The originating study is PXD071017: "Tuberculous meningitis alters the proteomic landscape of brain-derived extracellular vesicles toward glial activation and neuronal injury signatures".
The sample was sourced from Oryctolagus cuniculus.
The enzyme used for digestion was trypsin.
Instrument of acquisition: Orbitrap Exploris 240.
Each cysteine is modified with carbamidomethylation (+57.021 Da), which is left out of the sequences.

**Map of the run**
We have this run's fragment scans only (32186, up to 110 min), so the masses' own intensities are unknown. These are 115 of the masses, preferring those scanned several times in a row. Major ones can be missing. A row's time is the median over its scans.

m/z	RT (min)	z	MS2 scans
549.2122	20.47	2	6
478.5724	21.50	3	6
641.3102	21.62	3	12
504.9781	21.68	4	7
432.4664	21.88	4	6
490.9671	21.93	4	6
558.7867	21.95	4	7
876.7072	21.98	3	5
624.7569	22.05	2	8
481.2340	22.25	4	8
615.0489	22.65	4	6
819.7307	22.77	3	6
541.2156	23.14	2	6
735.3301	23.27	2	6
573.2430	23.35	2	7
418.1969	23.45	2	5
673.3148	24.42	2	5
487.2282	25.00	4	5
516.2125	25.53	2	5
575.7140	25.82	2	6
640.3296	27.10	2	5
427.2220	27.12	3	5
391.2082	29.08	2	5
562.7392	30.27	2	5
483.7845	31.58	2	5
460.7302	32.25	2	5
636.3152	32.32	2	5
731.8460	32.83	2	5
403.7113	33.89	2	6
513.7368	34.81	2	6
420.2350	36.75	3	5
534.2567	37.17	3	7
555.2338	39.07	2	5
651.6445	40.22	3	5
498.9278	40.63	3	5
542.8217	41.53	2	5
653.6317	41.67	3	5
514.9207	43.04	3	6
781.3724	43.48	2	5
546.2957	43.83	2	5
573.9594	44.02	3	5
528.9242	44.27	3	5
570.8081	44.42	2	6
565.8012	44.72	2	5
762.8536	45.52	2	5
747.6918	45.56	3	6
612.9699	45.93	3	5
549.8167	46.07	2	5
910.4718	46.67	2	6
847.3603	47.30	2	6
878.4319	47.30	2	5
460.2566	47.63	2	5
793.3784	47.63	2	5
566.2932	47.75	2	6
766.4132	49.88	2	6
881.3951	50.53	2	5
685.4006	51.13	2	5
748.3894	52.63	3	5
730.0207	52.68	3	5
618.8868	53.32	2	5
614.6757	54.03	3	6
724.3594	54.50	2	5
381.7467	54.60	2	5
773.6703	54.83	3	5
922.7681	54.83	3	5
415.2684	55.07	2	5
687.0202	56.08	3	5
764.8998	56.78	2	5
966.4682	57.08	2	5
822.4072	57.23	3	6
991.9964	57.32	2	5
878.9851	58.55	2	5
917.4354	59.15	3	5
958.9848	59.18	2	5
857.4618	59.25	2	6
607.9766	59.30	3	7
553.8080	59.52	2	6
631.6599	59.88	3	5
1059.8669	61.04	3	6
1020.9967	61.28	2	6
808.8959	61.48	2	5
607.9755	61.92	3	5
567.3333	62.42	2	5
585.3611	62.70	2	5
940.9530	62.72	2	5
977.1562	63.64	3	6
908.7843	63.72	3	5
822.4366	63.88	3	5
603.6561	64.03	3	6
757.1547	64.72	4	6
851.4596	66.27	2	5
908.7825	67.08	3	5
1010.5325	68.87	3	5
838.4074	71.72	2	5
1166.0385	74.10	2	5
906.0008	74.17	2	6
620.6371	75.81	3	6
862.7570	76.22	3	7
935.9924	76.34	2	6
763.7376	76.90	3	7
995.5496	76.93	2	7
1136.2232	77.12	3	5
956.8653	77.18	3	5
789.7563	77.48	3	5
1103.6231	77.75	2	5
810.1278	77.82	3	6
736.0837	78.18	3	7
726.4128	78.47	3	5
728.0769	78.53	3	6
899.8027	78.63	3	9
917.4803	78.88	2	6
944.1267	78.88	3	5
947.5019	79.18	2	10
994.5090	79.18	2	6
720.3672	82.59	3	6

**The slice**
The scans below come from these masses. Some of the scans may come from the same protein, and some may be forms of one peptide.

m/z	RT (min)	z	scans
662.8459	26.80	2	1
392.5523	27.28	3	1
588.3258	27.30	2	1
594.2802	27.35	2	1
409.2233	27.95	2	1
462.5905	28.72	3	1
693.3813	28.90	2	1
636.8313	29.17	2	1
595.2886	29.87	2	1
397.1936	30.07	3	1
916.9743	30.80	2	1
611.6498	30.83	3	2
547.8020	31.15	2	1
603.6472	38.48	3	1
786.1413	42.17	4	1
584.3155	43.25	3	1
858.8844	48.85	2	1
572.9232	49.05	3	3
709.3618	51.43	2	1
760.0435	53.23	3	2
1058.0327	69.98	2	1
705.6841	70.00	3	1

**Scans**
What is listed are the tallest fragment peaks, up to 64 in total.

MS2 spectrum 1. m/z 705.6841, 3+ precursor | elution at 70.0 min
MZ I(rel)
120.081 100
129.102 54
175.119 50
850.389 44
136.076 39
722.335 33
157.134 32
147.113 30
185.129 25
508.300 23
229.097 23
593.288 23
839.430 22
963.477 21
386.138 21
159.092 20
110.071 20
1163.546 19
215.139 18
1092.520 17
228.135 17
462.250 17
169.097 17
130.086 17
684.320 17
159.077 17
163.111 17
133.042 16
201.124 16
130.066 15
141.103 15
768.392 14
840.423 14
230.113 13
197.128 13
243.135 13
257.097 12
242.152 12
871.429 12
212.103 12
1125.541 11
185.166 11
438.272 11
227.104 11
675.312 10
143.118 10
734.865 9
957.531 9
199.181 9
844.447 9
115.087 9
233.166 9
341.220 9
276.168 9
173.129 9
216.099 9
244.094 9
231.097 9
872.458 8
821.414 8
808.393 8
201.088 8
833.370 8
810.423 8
Suggested sequence: ALGTAAAGPELAELQEMWTR
Match probability: 90%
Fragment annotation:
m/z 175.119: y1
m/z 850.389: y6
m/z 722.335: y5
m/z 157.134: a2
m/z 185.129: b2
m/z 593.288: y4
m/z 839.430: b10
m/z 963.477: y7
m/z 159.092: imm(W)
m/z 1163.546: y9
m/z 1092.520: y8
m/z 462.250: y3
m/z 230.113: int. GTA
m/z 242.152: b3
m/z 212.103: int. GTA-H2O
m/z 276.168: y2
m/z 821.414: b10-H2O
m/z 833.370: y6-NH3

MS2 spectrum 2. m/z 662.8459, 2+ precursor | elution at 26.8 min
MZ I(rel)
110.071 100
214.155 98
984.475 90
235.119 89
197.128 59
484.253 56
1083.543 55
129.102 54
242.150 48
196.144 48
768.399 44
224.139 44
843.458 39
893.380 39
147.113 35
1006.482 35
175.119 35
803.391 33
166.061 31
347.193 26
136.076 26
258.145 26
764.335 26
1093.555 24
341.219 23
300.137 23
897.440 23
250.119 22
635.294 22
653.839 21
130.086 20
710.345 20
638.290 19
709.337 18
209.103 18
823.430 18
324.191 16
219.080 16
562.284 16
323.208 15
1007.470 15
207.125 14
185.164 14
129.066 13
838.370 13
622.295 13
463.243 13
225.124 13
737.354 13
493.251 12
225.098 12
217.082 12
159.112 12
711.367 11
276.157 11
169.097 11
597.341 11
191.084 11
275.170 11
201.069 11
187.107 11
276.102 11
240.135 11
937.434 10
Suggested sequence: QLVSEGNIHAEK
Match probability: 99%
Fragment annotation:
m/z 110.071: imm(H)
m/z 214.155: a2
m/z 984.475: y9
m/z 484.253: y4
m/z 1083.543: y10
m/z 129.102: y1-H2O
m/z 242.150: b2
m/z 768.399: y7
m/z 224.139: b2-H2O
m/z 147.113: y1
m/z 347.193: y3
m/z 258.145: y2-H2O
m/z 341.219: b3
m/z 897.440: y8
m/z 653.839: p-H2O++
m/z 130.086: y1-NH3
m/z 710.345: b7-H2O
m/z 209.103: int. HA
m/z 823.430: b8-H2O
m/z 324.191: b3-NH3
m/z 323.208: b3-H2O
m/z 225.124: b2-NH3
m/z 217.082: int. SE
m/z 159.112: int. VS-CO
m/z 276.157: y2
m/z 169.097: int. VS-H2O
m/z 597.341: y5
m/z 187.107: int. VS
Further peaks fit a co-eluting peptide: MSVIEEGDCKR (2+, m/z 662.31): y1 175.119, b2 219.080, y3 463.243, y5 635.294, y6 764.335, y7 893.380

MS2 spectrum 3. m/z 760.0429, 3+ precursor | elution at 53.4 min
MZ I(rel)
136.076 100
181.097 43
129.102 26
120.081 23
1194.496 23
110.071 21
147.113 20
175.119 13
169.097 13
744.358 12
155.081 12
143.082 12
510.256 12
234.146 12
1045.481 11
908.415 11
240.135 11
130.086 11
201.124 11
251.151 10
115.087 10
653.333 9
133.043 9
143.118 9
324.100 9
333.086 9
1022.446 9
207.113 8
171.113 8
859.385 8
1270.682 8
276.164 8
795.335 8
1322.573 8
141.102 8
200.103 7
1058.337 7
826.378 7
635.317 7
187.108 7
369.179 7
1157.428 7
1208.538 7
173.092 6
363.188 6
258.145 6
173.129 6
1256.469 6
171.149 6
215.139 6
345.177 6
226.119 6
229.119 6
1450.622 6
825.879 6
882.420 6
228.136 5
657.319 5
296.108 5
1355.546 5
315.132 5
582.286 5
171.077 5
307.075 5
Suggested sequence: AALTSALSIQNYHLECTETR
Match probability: 99%
Fragment annotation:
m/z 136.076: imm(Y)
m/z 110.071: imm(H)
m/z 175.119: y1
m/z 143.082: b2
m/z 1045.481: y8
m/z 908.415: y7
m/z 115.087: a2
m/z 133.043: imm(C(cam))
m/z 276.164: y2
m/z 795.335: y6
m/z 1322.573: y10
m/z 826.378: y13++ M+1
m/z 1208.538: y9
m/z 1450.622: y11
m/z 825.879: y13++
m/z 882.420: y14++
Further peaks fit a co-eluting peptide: YCGDYDSFFESK (2+, m/z 759.30): y1 147.113, y2 234.146, b2 324.100, y3 363.188, y4 510.256, y6 744.358, y7 859.385, y8 1022.446, y10 1194.496

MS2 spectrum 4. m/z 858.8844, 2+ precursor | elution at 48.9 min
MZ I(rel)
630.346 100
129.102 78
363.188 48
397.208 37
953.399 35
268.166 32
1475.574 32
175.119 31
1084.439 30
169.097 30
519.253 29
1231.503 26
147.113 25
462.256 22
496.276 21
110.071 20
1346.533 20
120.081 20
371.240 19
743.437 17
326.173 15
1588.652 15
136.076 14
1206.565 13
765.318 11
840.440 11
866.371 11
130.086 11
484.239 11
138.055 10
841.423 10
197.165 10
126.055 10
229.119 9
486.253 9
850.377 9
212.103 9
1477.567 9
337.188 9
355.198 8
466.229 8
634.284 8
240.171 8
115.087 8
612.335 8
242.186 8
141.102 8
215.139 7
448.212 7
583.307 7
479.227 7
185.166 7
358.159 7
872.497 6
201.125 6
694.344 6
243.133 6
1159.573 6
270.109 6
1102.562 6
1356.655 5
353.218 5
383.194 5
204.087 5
Suggested sequence: KLEDFMSTMDASGER
Match probability: 99%
Fragment annotation:
m/z 953.399: y9
m/z 1475.574: y13
m/z 175.119: y1
m/z 1084.439: y10
m/z 519.253: y5
m/z 1231.503: y11
m/z 1346.533: y12
m/z 120.081: imm(F)
m/z 1588.652: y14
m/z 765.318: y7
m/z 866.371: y8
m/z 486.253: b4
m/z 850.377: p-NH3++
m/z 634.284: y6
m/z 242.186: b2
m/z 448.212: y4
m/z 358.159: int. LED
m/z 353.218: b3-H2O

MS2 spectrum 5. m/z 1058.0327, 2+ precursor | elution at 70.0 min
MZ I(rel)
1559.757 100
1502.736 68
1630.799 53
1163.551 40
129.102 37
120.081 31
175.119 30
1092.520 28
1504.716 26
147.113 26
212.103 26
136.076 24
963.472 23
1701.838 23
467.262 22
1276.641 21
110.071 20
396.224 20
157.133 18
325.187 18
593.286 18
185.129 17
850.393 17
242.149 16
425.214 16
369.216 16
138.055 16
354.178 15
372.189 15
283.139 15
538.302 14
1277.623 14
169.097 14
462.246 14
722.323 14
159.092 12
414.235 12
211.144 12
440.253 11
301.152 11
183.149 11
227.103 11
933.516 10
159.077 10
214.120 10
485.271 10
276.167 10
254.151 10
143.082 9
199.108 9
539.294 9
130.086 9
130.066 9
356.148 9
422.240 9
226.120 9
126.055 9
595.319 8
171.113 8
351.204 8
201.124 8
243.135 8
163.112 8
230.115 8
Same neutral mass as scan 1, at another charge and at about the same time. The peaks in common include scan 1's y2, y3, y4, y5, y6, y7, y8 and y9.
Suggested sequence: ALGTAAAGPELAELQEMWTR
Match probability: 99%
Fragment annotation:
m/z 1559.757: y13
m/z 1502.736: y12
m/z 1630.799: y14
m/z 1163.551: y9
m/z 175.119: y1
m/z 1092.520: y8
m/z 212.103: int. GTA-H2O
m/z 963.472: y7
m/z 1701.838: y15
m/z 467.262: b6-H2O
m/z 1276.641: y10
m/z 396.224: b5-H2O
m/z 157.133: a2
m/z 325.187: b4-H2O
m/z 593.286: y4
m/z 185.129: b2
m/z 850.393: y6
m/z 242.149: b3
m/z 538.302: b7-H2O
m/z 462.246: y3
m/z 722.323: y5
m/z 159.092: imm(W)
m/z 414.235: b5
m/z 301.152: int. GTAA
m/z 227.103: int. PE
m/z 159.077: int. GT
m/z 214.120: int. AAA
m/z 485.271: b6
m/z 276.167: y2
m/z 143.082: int. AA
m/z 199.108: int. PE-CO
m/z 226.120: int. AGP
m/z 595.319: b8-H2O
m/z 171.113: int. LG
m/z 243.135: int. EL
m/z 230.115: int. GTA

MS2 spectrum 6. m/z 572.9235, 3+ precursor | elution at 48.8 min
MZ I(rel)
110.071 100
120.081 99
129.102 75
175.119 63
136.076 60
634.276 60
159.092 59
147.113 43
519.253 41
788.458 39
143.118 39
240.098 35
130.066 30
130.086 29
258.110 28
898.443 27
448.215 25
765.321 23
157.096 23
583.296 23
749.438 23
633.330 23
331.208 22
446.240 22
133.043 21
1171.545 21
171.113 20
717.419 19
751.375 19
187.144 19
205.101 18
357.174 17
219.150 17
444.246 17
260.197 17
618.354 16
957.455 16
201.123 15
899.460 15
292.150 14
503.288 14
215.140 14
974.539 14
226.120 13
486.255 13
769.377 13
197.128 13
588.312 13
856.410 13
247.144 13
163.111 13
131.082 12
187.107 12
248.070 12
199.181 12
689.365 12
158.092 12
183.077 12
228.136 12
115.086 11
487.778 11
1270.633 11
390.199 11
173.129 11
The same neutral mass as scan 4, at another charge and at about the same time. Recurring here: scan 4's b4, y1, y4, y5, y6 and y7.
Suggested sequence: KLEDFMSTMDASGER
Match probability: 99%
Fragment annotation:
m/z 120.081: imm(F)
m/z 175.119: y1
m/z 634.276: y6
m/z 519.253: y5
m/z 448.215: y4
m/z 765.321: y7
m/z 633.330: b5
m/z 486.255: b4
m/z 158.092: y1-NH3

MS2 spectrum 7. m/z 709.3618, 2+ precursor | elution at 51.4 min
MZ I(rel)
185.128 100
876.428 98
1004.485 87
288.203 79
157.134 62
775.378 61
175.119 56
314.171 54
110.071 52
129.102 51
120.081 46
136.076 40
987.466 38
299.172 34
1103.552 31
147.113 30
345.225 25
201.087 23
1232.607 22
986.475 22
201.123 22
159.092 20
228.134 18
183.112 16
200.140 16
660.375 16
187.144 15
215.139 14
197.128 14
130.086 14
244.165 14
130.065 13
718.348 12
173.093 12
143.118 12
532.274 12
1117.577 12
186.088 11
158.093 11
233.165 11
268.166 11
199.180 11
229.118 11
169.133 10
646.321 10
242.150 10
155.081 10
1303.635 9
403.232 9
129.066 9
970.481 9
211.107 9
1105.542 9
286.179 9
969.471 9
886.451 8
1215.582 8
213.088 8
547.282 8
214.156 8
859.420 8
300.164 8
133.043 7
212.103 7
Suggested sequence: LAEVQTGWEDLR as its M+1 isotope
Match probability: 99%
Fragment annotation:
m/z 185.128: b2
m/z 876.428: y7
m/z 1004.485: y8
m/z 288.203: y2
m/z 157.134: a2
m/z 775.378: y6
m/z 175.119: y1
m/z 314.171: b3
m/z 987.466: y8-NH3
m/z 1103.552: y9
m/z 201.087: int. AE
m/z 1232.607: y10
m/z 986.475: y8-H2O
m/z 201.123: int. EV-CO
m/z 159.092: imm(W)
m/z 228.134: int. VQ
m/z 200.140: int. VQ-CO
m/z 718.348: y5
m/z 173.093: int. AE-CO
m/z 532.274: y4
m/z 158.093: y1-NH3
m/z 229.118: int. EV
m/z 1303.635: y11
m/z 403.232: y3
m/z 211.107: int. EV-H2O
m/z 286.179: a3
m/z 1215.582: y10-NH3

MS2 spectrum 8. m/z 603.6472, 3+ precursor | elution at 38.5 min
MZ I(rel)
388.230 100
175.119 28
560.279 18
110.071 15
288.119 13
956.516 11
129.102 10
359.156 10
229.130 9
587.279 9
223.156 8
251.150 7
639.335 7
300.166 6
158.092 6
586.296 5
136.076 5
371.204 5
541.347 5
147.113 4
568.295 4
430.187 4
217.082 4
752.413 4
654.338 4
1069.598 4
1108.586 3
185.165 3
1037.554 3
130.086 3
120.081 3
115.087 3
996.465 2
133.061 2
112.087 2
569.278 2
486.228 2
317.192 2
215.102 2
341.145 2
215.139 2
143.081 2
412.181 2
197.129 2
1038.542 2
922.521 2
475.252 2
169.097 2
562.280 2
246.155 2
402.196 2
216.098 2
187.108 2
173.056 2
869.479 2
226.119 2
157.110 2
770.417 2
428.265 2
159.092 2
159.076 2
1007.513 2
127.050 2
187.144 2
Suggested sequence: VDSANTLAN[Deamidated]GLIAGGHAAR
Match probability: 90%
Fragment annotation:
m/z 175.119: y1
m/z 110.071: imm(H)
m/z 229.130: y2-NH3
m/z 639.335: y7
m/z 300.166: y3-NH3
m/z 158.092: y1-NH3
m/z 568.295: y6
m/z 752.413: y8
m/z 1108.586: y12
m/z 1037.554: y11
m/z 112.087: imm(R-NH3)
m/z 317.192: y3
m/z 215.102: b2
m/z 922.521: y10
m/z 246.155: y2
m/z 187.108: a2
m/z 157.110: y1-H2O

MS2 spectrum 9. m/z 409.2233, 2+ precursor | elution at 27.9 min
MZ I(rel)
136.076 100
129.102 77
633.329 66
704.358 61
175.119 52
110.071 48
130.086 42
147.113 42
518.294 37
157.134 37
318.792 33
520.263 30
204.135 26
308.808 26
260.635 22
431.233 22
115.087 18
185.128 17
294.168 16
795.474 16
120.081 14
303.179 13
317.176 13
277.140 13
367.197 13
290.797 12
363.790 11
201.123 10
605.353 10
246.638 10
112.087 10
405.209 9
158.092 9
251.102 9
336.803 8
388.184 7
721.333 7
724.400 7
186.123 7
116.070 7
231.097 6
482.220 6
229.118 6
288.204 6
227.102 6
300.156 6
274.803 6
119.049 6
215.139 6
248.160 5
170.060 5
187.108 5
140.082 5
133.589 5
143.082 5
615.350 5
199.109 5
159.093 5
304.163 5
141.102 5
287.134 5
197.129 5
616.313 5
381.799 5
Suggested sequence: IADLTER
Match probability: 99%
Fragment annotation:
m/z 704.358: y6
m/z 175.119: y1
m/z 518.294: y4
m/z 157.134: a2
m/z 185.128: b2
m/z 112.087: imm(R-NH3)
m/z 405.209: y3
m/z 158.092: y1-NH3
m/z 388.184: y3-NH3
m/z 300.156: b3
m/z 304.163: y2
m/z 287.134: y2-NH3

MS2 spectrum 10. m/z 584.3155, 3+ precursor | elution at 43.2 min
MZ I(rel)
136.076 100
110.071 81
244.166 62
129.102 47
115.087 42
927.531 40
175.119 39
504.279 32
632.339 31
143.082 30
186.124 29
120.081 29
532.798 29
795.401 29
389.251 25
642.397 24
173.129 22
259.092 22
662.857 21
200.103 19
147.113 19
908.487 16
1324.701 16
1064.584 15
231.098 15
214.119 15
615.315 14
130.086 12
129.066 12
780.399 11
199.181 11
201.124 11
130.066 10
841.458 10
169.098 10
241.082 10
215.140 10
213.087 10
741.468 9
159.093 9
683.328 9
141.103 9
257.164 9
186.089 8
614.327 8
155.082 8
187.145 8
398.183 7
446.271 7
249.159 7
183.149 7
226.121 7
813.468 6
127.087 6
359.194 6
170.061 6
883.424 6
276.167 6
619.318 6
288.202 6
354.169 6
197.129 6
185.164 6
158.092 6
Suggested sequence: AAGAGVPYHGEVPVSLAR
Match probability: 99%
Fragment annotation:
m/z 136.076: imm(Y)
m/z 110.071: imm(H)
m/z 115.087: a2
m/z 927.531: y9
m/z 175.119: y1
m/z 143.082: b2
m/z 532.798: y10++
m/z 642.397: y6
m/z 173.129: int. SL-CO
m/z 662.857: y12++
m/z 200.103: b3
m/z 1324.701: y12
m/z 1064.584: y10
m/z 129.066: int. AG
m/z 201.124: int. SL
m/z 741.468: y7
m/z 186.089: int. GAG
m/z 614.327: y11++
m/z 398.183: int. PYH
m/z 446.271: y4
m/z 197.129: int. VP
m/z 158.092: y1-NH3

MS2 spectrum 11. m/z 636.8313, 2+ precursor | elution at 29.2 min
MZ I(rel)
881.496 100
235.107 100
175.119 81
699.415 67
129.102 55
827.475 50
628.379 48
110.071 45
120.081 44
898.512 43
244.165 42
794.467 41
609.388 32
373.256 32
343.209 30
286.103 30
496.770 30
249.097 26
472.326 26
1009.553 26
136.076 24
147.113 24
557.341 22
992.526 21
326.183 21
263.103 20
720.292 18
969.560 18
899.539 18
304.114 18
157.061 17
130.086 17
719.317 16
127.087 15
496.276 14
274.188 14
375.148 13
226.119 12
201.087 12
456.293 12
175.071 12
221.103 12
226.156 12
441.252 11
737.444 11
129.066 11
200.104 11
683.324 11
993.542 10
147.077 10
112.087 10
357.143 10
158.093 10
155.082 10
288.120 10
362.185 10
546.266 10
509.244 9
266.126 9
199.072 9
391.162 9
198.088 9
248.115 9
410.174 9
Suggested sequence: SSEAAQAATLPAR
Match probability: 99%
Fragment annotation:
m/z 175.119: y1
m/z 699.415: y7
m/z 827.475: y8
m/z 628.379: y6
m/z 898.512: y9
m/z 343.209: y3
m/z 286.103: b3-H2O
m/z 557.341: y5
m/z 326.183: y3-NH3
m/z 304.114: b3
m/z 157.061: b2-H2O
m/z 375.148: b4
m/z 201.087: int. EA
m/z 456.293: y4
m/z 175.071: b2
m/z 200.104: int. AQ
m/z 147.077: a2
m/z 112.087: imm(R-NH3)
m/z 357.143: b4-H2O
m/z 158.093: y1-NH3
m/z 288.120: int. SEA

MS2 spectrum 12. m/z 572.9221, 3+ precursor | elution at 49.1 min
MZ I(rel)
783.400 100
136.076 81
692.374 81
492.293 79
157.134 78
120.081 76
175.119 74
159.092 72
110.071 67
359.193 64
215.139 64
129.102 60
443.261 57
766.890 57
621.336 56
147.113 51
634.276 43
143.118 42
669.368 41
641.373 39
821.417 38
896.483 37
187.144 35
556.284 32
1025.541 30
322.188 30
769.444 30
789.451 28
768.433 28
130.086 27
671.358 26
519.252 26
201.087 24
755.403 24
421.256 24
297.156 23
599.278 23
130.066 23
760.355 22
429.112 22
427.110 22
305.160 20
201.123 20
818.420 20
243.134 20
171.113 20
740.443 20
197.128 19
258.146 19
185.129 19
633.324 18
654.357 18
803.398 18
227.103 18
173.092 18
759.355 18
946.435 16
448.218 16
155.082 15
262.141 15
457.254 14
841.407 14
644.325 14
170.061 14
Same precursor as scan 6 and at about the same time. Recurring here: that scan's b5, y1, y4, y5 and y6.
Suggested sequence: KLEDFMSTMDASGER
Match probability: 90%
Fragment annotation:
m/z 120.081: imm(F)
m/z 175.119: y1
m/z 634.276: y6
m/z 519.252: y5
m/z 633.324: b5
m/z 448.218: y4

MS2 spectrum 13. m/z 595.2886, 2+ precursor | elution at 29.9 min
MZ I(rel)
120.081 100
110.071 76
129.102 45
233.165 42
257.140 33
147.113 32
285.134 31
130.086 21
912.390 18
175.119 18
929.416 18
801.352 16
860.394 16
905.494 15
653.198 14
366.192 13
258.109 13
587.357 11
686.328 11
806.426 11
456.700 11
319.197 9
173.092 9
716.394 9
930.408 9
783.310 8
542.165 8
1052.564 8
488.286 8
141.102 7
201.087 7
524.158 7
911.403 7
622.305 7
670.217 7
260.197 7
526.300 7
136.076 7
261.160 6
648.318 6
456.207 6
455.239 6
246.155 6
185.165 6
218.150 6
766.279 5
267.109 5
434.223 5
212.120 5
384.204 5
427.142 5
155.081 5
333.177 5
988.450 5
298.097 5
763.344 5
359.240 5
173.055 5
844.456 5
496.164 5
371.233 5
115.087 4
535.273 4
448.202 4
Suggested sequence: FLQDCHELK
Match probability: 99%
Fragment annotation:
m/z 120.081: imm(F)
m/z 110.071: imm(H)
m/z 129.102: y1-H2O
m/z 233.165: a2
m/z 147.113: y1
m/z 130.086: y1-NH3
m/z 912.390: y7-NH3
m/z 929.416: y7
m/z 801.352: y6
m/z 686.328: y5
m/z 456.700: y7-NH3++
m/z 542.165: int. DCHE
m/z 911.403: y7-H2O
m/z 260.197: y2
m/z 526.300: y4
m/z 261.160: b2
m/z 456.207: y7-H2O++
m/z 267.109: int. HE
m/z 427.142: int. CHE
m/z 298.097: int. CH
m/z 371.233: y3-H2O
Further peaks fit a co-eluting peptide: DGGNQEVEIAR (2+, m/z 594.29): b2 173.055, y1 175.119, y2 246.155, y3 359.240, y4 488.286, y6 716.394, y7 844.456

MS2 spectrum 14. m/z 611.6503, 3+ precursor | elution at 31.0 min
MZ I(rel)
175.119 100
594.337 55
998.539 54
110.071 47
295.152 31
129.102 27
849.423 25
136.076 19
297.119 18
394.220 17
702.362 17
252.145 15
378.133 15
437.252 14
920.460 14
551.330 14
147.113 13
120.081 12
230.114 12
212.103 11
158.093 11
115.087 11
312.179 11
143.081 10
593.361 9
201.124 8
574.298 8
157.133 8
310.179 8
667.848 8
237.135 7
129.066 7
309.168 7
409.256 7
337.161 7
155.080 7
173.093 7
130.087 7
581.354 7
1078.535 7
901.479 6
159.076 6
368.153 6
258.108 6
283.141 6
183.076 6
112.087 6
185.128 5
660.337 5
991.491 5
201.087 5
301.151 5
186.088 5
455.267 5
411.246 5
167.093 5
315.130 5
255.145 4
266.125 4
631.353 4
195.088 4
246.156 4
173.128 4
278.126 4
Suggested sequence: EANALAAGHPAQASAINAR
Match probability: 90%
Fragment annotation:
m/z 175.119: y1
m/z 998.539: y10
m/z 110.071: imm(H)
m/z 297.119: b3-H2O
m/z 158.093: y1-NH3
m/z 667.848: y14++
m/z 337.161: int. AAGH
m/z 173.093: a2
m/z 901.479: y9
m/z 368.153: b4-H2O
m/z 183.076: b2-H2O
m/z 112.087: imm(R-NH3)
m/z 201.087: b2
m/z 315.130: b3
m/z 266.125: int. AGH
m/z 631.353: y6
m/z 246.156: y2
Further peaks fit a co-eluting peptide: AASAAFQENVGR (2+, m/z 610.80): b2 143.081, b3 230.114, b4 301.151, y5 574.298, y7 849.423, y8 920.460, y9 991.491, y10 1078.535

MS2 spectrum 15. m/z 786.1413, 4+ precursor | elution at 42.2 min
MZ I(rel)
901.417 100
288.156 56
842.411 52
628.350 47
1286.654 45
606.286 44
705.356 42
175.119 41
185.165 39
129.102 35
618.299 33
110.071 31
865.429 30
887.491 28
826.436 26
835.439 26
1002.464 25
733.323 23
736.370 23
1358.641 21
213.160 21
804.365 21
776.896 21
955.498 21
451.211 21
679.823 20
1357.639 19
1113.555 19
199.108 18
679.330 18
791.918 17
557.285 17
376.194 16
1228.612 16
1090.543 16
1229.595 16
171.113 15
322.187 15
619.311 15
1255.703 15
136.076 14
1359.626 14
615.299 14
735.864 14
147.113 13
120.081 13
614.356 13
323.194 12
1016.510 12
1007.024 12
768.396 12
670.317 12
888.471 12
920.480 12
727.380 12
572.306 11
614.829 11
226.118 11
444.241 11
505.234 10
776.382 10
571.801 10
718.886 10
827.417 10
Suggested sequence: KRPPAAEHPTGLPTESLGDGQTPADAAWDR
Match probability: 90%
Fragment annotation:
m/z 901.417: y8
m/z 628.350: b12++
m/z 175.119: y1
m/z 618.299: y5
m/z 110.071: imm(H)
m/z 887.491: b8
m/z 826.436: b16-H2O++
m/z 835.439: b16++
m/z 1002.464: y9
m/z 733.323: y6
m/z 804.365: y7
m/z 451.211: y8++
m/z 791.918: b15++
m/z 557.285: b16+++
m/z 1255.703: b12
m/z 920.480: b18++
m/z 572.306: b11++ M+1
m/z 444.241: b8++
m/z 571.801: b11++
m/z 718.886: b14-NH3++

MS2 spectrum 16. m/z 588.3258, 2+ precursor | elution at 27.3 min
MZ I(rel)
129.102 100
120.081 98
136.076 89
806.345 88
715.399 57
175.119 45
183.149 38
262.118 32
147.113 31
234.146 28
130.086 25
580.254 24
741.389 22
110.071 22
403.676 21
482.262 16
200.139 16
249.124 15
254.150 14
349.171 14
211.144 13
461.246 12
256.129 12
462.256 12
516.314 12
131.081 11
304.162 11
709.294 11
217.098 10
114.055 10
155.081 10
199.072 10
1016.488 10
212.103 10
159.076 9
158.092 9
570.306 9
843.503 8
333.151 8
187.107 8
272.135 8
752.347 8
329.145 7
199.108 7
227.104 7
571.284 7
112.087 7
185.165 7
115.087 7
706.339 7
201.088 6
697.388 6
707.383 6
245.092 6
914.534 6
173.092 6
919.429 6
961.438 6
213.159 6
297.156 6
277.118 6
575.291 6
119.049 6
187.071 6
Suggested sequence: FNAKPGVIDSK
Match probability: 99%
Fragment annotation:
m/z 129.102: y1-H2O
m/z 120.081: imm(F)
m/z 715.399: y7
m/z 262.118: b2
m/z 147.113: y1
m/z 234.146: y2
m/z 130.086: y1-NH3
m/z 482.262: int. PGVID
m/z 254.150: int. PGV
m/z 349.171: y3
m/z 461.246: b4
m/z 462.256: y4
m/z 843.503: y8
m/z 333.151: b3
m/z 697.388: y7-H2O
m/z 245.092: b2-NH3
m/z 914.534: y9

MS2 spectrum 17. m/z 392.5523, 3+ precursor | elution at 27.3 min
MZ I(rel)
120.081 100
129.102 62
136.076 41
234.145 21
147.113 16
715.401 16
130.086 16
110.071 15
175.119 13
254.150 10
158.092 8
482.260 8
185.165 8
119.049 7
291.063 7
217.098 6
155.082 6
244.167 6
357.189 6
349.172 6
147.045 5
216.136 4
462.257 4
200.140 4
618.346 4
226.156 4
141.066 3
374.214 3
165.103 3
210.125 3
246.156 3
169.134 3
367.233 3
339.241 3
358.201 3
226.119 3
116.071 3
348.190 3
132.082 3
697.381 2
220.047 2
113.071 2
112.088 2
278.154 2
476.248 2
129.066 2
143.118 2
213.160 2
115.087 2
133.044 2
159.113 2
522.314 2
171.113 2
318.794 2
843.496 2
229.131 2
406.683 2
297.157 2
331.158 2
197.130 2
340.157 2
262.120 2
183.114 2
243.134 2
The same neutral mass as scan 16, in a different charge state and at about the same time. Recurring here: scan 16's b2, y1, y2, y3, y4, y7 and y8.
Suggested sequence: FNAKPGVIDSK
Match probability: 99%
Fragment annotation:
m/z 120.081: imm(F)
m/z 129.102: y1-H2O
m/z 234.145: y2
m/z 147.113: y1
m/z 715.401: y7
m/z 130.086: y1-NH3
m/z 254.150: int. PGV
m/z 482.260: int. PGVID
m/z 185.165: int. VI-CO
m/z 155.082: int. PG
m/z 349.172: y3
m/z 216.136: y2-H2O
m/z 462.257: y4
m/z 200.140: int. AK
m/z 618.346: y6
m/z 226.156: int. KP
m/z 367.233: int. PGVI
m/z 358.201: y7++
m/z 697.381: y7-H2O
m/z 213.160: int. VI
m/z 843.496: y8
m/z 331.158: y3-H2O
m/z 262.120: b2

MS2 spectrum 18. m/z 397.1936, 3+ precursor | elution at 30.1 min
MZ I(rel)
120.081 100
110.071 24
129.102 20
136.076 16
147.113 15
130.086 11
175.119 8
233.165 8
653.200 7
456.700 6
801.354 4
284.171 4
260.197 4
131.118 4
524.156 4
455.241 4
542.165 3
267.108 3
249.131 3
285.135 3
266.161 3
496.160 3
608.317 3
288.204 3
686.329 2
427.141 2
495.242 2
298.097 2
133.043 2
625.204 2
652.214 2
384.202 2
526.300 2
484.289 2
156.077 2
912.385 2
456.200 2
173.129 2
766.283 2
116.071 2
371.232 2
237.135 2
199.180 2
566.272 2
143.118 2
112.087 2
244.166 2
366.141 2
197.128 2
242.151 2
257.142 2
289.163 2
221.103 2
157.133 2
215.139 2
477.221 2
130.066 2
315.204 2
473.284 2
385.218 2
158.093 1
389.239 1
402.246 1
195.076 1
The same neutral mass as scan 13, at another charge and at about the same time. Shared peaks include that scan's y1, y2, y4, y5 and y6.
Suggested sequence: FLQDCHELK
Match probability: 99%
Fragment annotation:
m/z 120.081: imm(F)
m/z 110.071: imm(H)
m/z 129.102: y1-H2O
m/z 147.113: y1
m/z 130.086: y1-NH3
m/z 233.165: a2
m/z 456.700: y7-NH3++
m/z 801.354: y6
m/z 260.197: y2
m/z 542.165: int. DCHE
m/z 267.108: int. HE
m/z 686.329: y5
m/z 427.141: int. CHE
m/z 298.097: int. CH
m/z 133.043: imm(C(cam))
m/z 526.300: y4
m/z 912.385: y7-NH3
m/z 371.232: y3-H2O
m/z 242.151: int. LQ
m/z 389.239: y3

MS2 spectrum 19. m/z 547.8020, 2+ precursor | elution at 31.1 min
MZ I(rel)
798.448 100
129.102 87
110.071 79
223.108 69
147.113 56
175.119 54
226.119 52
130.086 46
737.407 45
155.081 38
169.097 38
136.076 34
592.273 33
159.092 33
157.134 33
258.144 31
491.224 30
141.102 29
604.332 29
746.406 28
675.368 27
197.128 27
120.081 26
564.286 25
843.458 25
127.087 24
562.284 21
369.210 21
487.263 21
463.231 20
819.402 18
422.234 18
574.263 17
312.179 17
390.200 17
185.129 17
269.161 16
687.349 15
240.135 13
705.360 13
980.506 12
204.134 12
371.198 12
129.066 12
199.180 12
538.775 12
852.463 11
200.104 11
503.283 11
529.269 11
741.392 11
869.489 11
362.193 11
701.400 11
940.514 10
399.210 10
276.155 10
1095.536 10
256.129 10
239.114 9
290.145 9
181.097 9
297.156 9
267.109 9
Suggested sequence: GPAAPTLPQSR
Match probability: 99%
Fragment annotation:
m/z 798.448: y7
m/z 175.119: y1
m/z 226.119: b3
m/z 155.081: b2
m/z 127.087: a2
m/z 487.263: y4
m/z 269.161: a4
m/z 240.135: int. PAA
m/z 852.463: y8-NH3
m/z 869.489: y8
m/z 701.400: y6
m/z 940.514: y9
m/z 297.156: b4

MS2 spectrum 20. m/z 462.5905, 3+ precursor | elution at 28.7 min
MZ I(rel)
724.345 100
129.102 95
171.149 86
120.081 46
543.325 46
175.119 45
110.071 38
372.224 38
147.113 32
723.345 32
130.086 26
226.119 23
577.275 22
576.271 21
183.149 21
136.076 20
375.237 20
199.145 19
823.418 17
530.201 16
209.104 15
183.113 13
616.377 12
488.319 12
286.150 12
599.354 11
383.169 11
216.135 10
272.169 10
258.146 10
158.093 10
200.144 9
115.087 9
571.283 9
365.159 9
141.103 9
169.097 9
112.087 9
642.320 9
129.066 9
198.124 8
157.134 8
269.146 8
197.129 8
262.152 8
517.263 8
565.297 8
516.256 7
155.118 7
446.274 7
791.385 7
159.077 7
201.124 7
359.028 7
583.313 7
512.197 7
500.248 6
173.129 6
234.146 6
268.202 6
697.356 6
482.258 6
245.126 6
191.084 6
Suggested sequence: KNQEAAQQLLSR
Match probability: 99%
Fragment annotation:
m/z 175.119: y1
m/z 226.119: b2-NH3
m/z 375.237: y3
m/z 616.377: y5
m/z 488.319: y4
m/z 286.150: b5++
m/z 599.354: y5-NH3
m/z 158.093: y1-NH3
m/z 571.283: b5
m/z 112.087: imm(R-NH3)
m/z 642.320: b6
m/z 262.152: y2
m/z 500.248: b4
m/z 245.126: y2-NH3

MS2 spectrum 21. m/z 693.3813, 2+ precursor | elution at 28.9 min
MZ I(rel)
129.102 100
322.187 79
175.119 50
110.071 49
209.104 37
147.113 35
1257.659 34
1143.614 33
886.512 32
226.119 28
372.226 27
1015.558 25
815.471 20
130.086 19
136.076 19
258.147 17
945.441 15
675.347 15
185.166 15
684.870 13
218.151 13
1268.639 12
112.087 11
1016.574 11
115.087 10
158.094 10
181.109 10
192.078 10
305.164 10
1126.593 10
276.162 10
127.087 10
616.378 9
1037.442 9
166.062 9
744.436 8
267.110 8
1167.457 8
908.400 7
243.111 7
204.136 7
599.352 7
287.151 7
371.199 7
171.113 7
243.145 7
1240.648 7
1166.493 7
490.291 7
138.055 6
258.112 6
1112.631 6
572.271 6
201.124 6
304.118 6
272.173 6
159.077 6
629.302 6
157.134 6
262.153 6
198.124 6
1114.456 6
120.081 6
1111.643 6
The same neutral mass as scan 20, at another charge and at about the same time. Recurring here: scan 20's y1, y2 and y5.
Suggested sequence: KNQEAAQQLLSR
Match probability: 99%
Fragment annotation:
m/z 175.119: y1
m/z 1257.659: y11
m/z 1143.614: y10
m/z 886.512: y8
m/z 226.119: b2-NH3
m/z 1015.558: y9
m/z 815.471: y7
m/z 684.870: p-NH3++
m/z 112.087: imm(R-NH3)
m/z 158.094: y1-NH3
m/z 1126.593: y10-NH3
m/z 616.378: y5
m/z 744.436: y6
m/z 599.352: y5-NH3
m/z 371.199: b3
m/z 243.145: b2
m/z 262.153: y2

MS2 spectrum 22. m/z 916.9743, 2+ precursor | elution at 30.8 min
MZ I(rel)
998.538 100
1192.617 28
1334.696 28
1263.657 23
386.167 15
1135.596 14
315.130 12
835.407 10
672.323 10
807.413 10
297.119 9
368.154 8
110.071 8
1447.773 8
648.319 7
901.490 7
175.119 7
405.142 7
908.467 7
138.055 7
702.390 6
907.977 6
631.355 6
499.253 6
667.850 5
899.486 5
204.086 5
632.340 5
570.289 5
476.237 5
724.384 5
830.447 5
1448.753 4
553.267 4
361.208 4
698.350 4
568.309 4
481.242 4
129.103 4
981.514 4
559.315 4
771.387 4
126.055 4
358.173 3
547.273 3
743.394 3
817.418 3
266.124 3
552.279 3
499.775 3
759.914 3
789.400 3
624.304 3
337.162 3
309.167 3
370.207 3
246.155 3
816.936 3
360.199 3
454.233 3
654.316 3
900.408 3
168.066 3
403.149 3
The same neutral mass as scan 14, at another charge and at about the same time. Shared peaks include that scan's b3, y1, y2, y6, y9, y10 and y14++.
Suggested sequence: EANALAAGHPAQASAINAR
Match probability: 99%
Fragment annotation:
m/z 998.538: y10
m/z 1192.617: y12
m/z 1334.696: y14
m/z 1263.657: y13
m/z 386.167: b4
m/z 1135.596: y11
m/z 315.130: b3
m/z 835.407: b9
m/z 672.323: b15-NH3++
m/z 807.413: a9
m/z 297.119: b3-H2O
m/z 368.154: b4-H2O
m/z 110.071: imm(H)
m/z 1447.773: y15
m/z 901.490: y9
m/z 175.119: y1
m/z 908.467: p-NH3++
m/z 702.390: y7
m/z 907.977: p-H2O++
m/z 631.355: y6
m/z 499.253: b5
m/z 667.850: y14++
m/z 632.340: y13++
m/z 570.289: b6
m/z 724.384: y15++
m/z 830.447: y8
m/z 553.267: b6-NH3
m/z 698.350: b8
m/z 568.309: y11++
m/z 481.242: b5-H2O
m/z 981.514: y10-NH3
m/z 358.173: a4
m/z 266.124: int. AGH
m/z 552.279: b6-H2O
m/z 499.775: y10++
m/z 759.914: y16++
m/z 624.304: b7-NH3
m/z 337.162: int. AAGH
m/z 370.207: int. ANAL
m/z 246.155: y2
m/z 816.936: y17++
m/z 360.199: y3

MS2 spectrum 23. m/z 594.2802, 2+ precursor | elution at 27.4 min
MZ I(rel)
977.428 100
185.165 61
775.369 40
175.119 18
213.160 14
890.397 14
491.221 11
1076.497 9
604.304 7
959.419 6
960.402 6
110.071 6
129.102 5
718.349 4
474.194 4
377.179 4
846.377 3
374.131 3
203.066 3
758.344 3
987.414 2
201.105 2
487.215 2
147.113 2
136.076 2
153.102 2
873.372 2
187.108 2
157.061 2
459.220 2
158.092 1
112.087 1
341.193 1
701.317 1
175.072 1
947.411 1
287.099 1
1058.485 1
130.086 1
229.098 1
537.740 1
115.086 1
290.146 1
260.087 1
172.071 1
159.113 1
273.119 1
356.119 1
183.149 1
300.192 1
Suggested sequence: LPMASSMEHGK
Match probability: 99%
Fragment annotation:
m/z 110.071: imm(H)
m/z 129.102: y1-H2O
m/z 846.377: y8
m/z 147.113: y1
m/z 187.108: y2-NH3
m/z 341.193: y3
m/z 130.086: y1-NH3
m/z 537.740: y10++
m/z 183.149: a2

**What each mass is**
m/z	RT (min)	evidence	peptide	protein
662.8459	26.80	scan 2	QLVSEGNIHAEK	SPTBN2
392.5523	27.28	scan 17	FNAKPGVIDSK	DLG2
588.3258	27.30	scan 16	FNAKPGVIDSK	DLG2
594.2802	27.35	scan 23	LPMASSMEHGK	SPTBN2
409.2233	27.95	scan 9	IADLTER	SPTBN2
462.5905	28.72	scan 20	KNQEAAQQLLSR	SPTBN2
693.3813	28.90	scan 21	KNQEAAQQLLSR	SPTBN2
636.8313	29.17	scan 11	SSEAAQAATLPAR	SPTBN2
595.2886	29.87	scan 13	FLQDCHELK	SPTBN2
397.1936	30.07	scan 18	FLQDCHELK	SPTBN2
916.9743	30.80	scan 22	EANALAAGHPAQASAINAR	SPTBN2
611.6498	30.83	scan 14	EANALAAGHPAQASAINAR	SPTBN2
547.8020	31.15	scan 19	GPAAPTLPQSR	SPTBN2
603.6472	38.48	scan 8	VDSANTLAN[Deamidated]GLIAGGHAAR	SPTBN2
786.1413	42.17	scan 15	KRPPAAEHPTGLPTESLGDGQTPADAAWDR	SPTBN2
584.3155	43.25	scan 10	AAGAGVPYHGEVPVSLAR	SPTBN2
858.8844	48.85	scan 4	KLEDFMSTMDASGER	SPTBN2
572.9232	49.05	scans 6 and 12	KLEDFMSTMDASGER	SPTBN2
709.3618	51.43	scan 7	LAEVQTGWEDLR as its M+1 isotope	SPTBN2
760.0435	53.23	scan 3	AALTSALSIQNYHLECTETR	SPTBN2
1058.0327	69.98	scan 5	ALGTAAAGPELAELQEMWTR	SPTBN2
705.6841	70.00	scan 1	ALGTAAAGPELAELQEMWTR	SPTBN2

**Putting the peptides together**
- Scans 1, 2, 3, 4, 5, 6, 7, 8, 9, 10, 11, 12, 13, 14, 15, 18, 19, 20, 21, 22 and 23: 15 peptides of Spectrin beta chain (SPTBN2, G1T7I5). These scans cover residues 986-1005, 1055-1085, 1247-1261, 1271-1282, 1296-1307, 1317-1325, 1542-1552, 1578-1584, 1587-1606, 1785-1803, 2128-2157, 2220-2243 and 2295-2312 of its 2422 residues.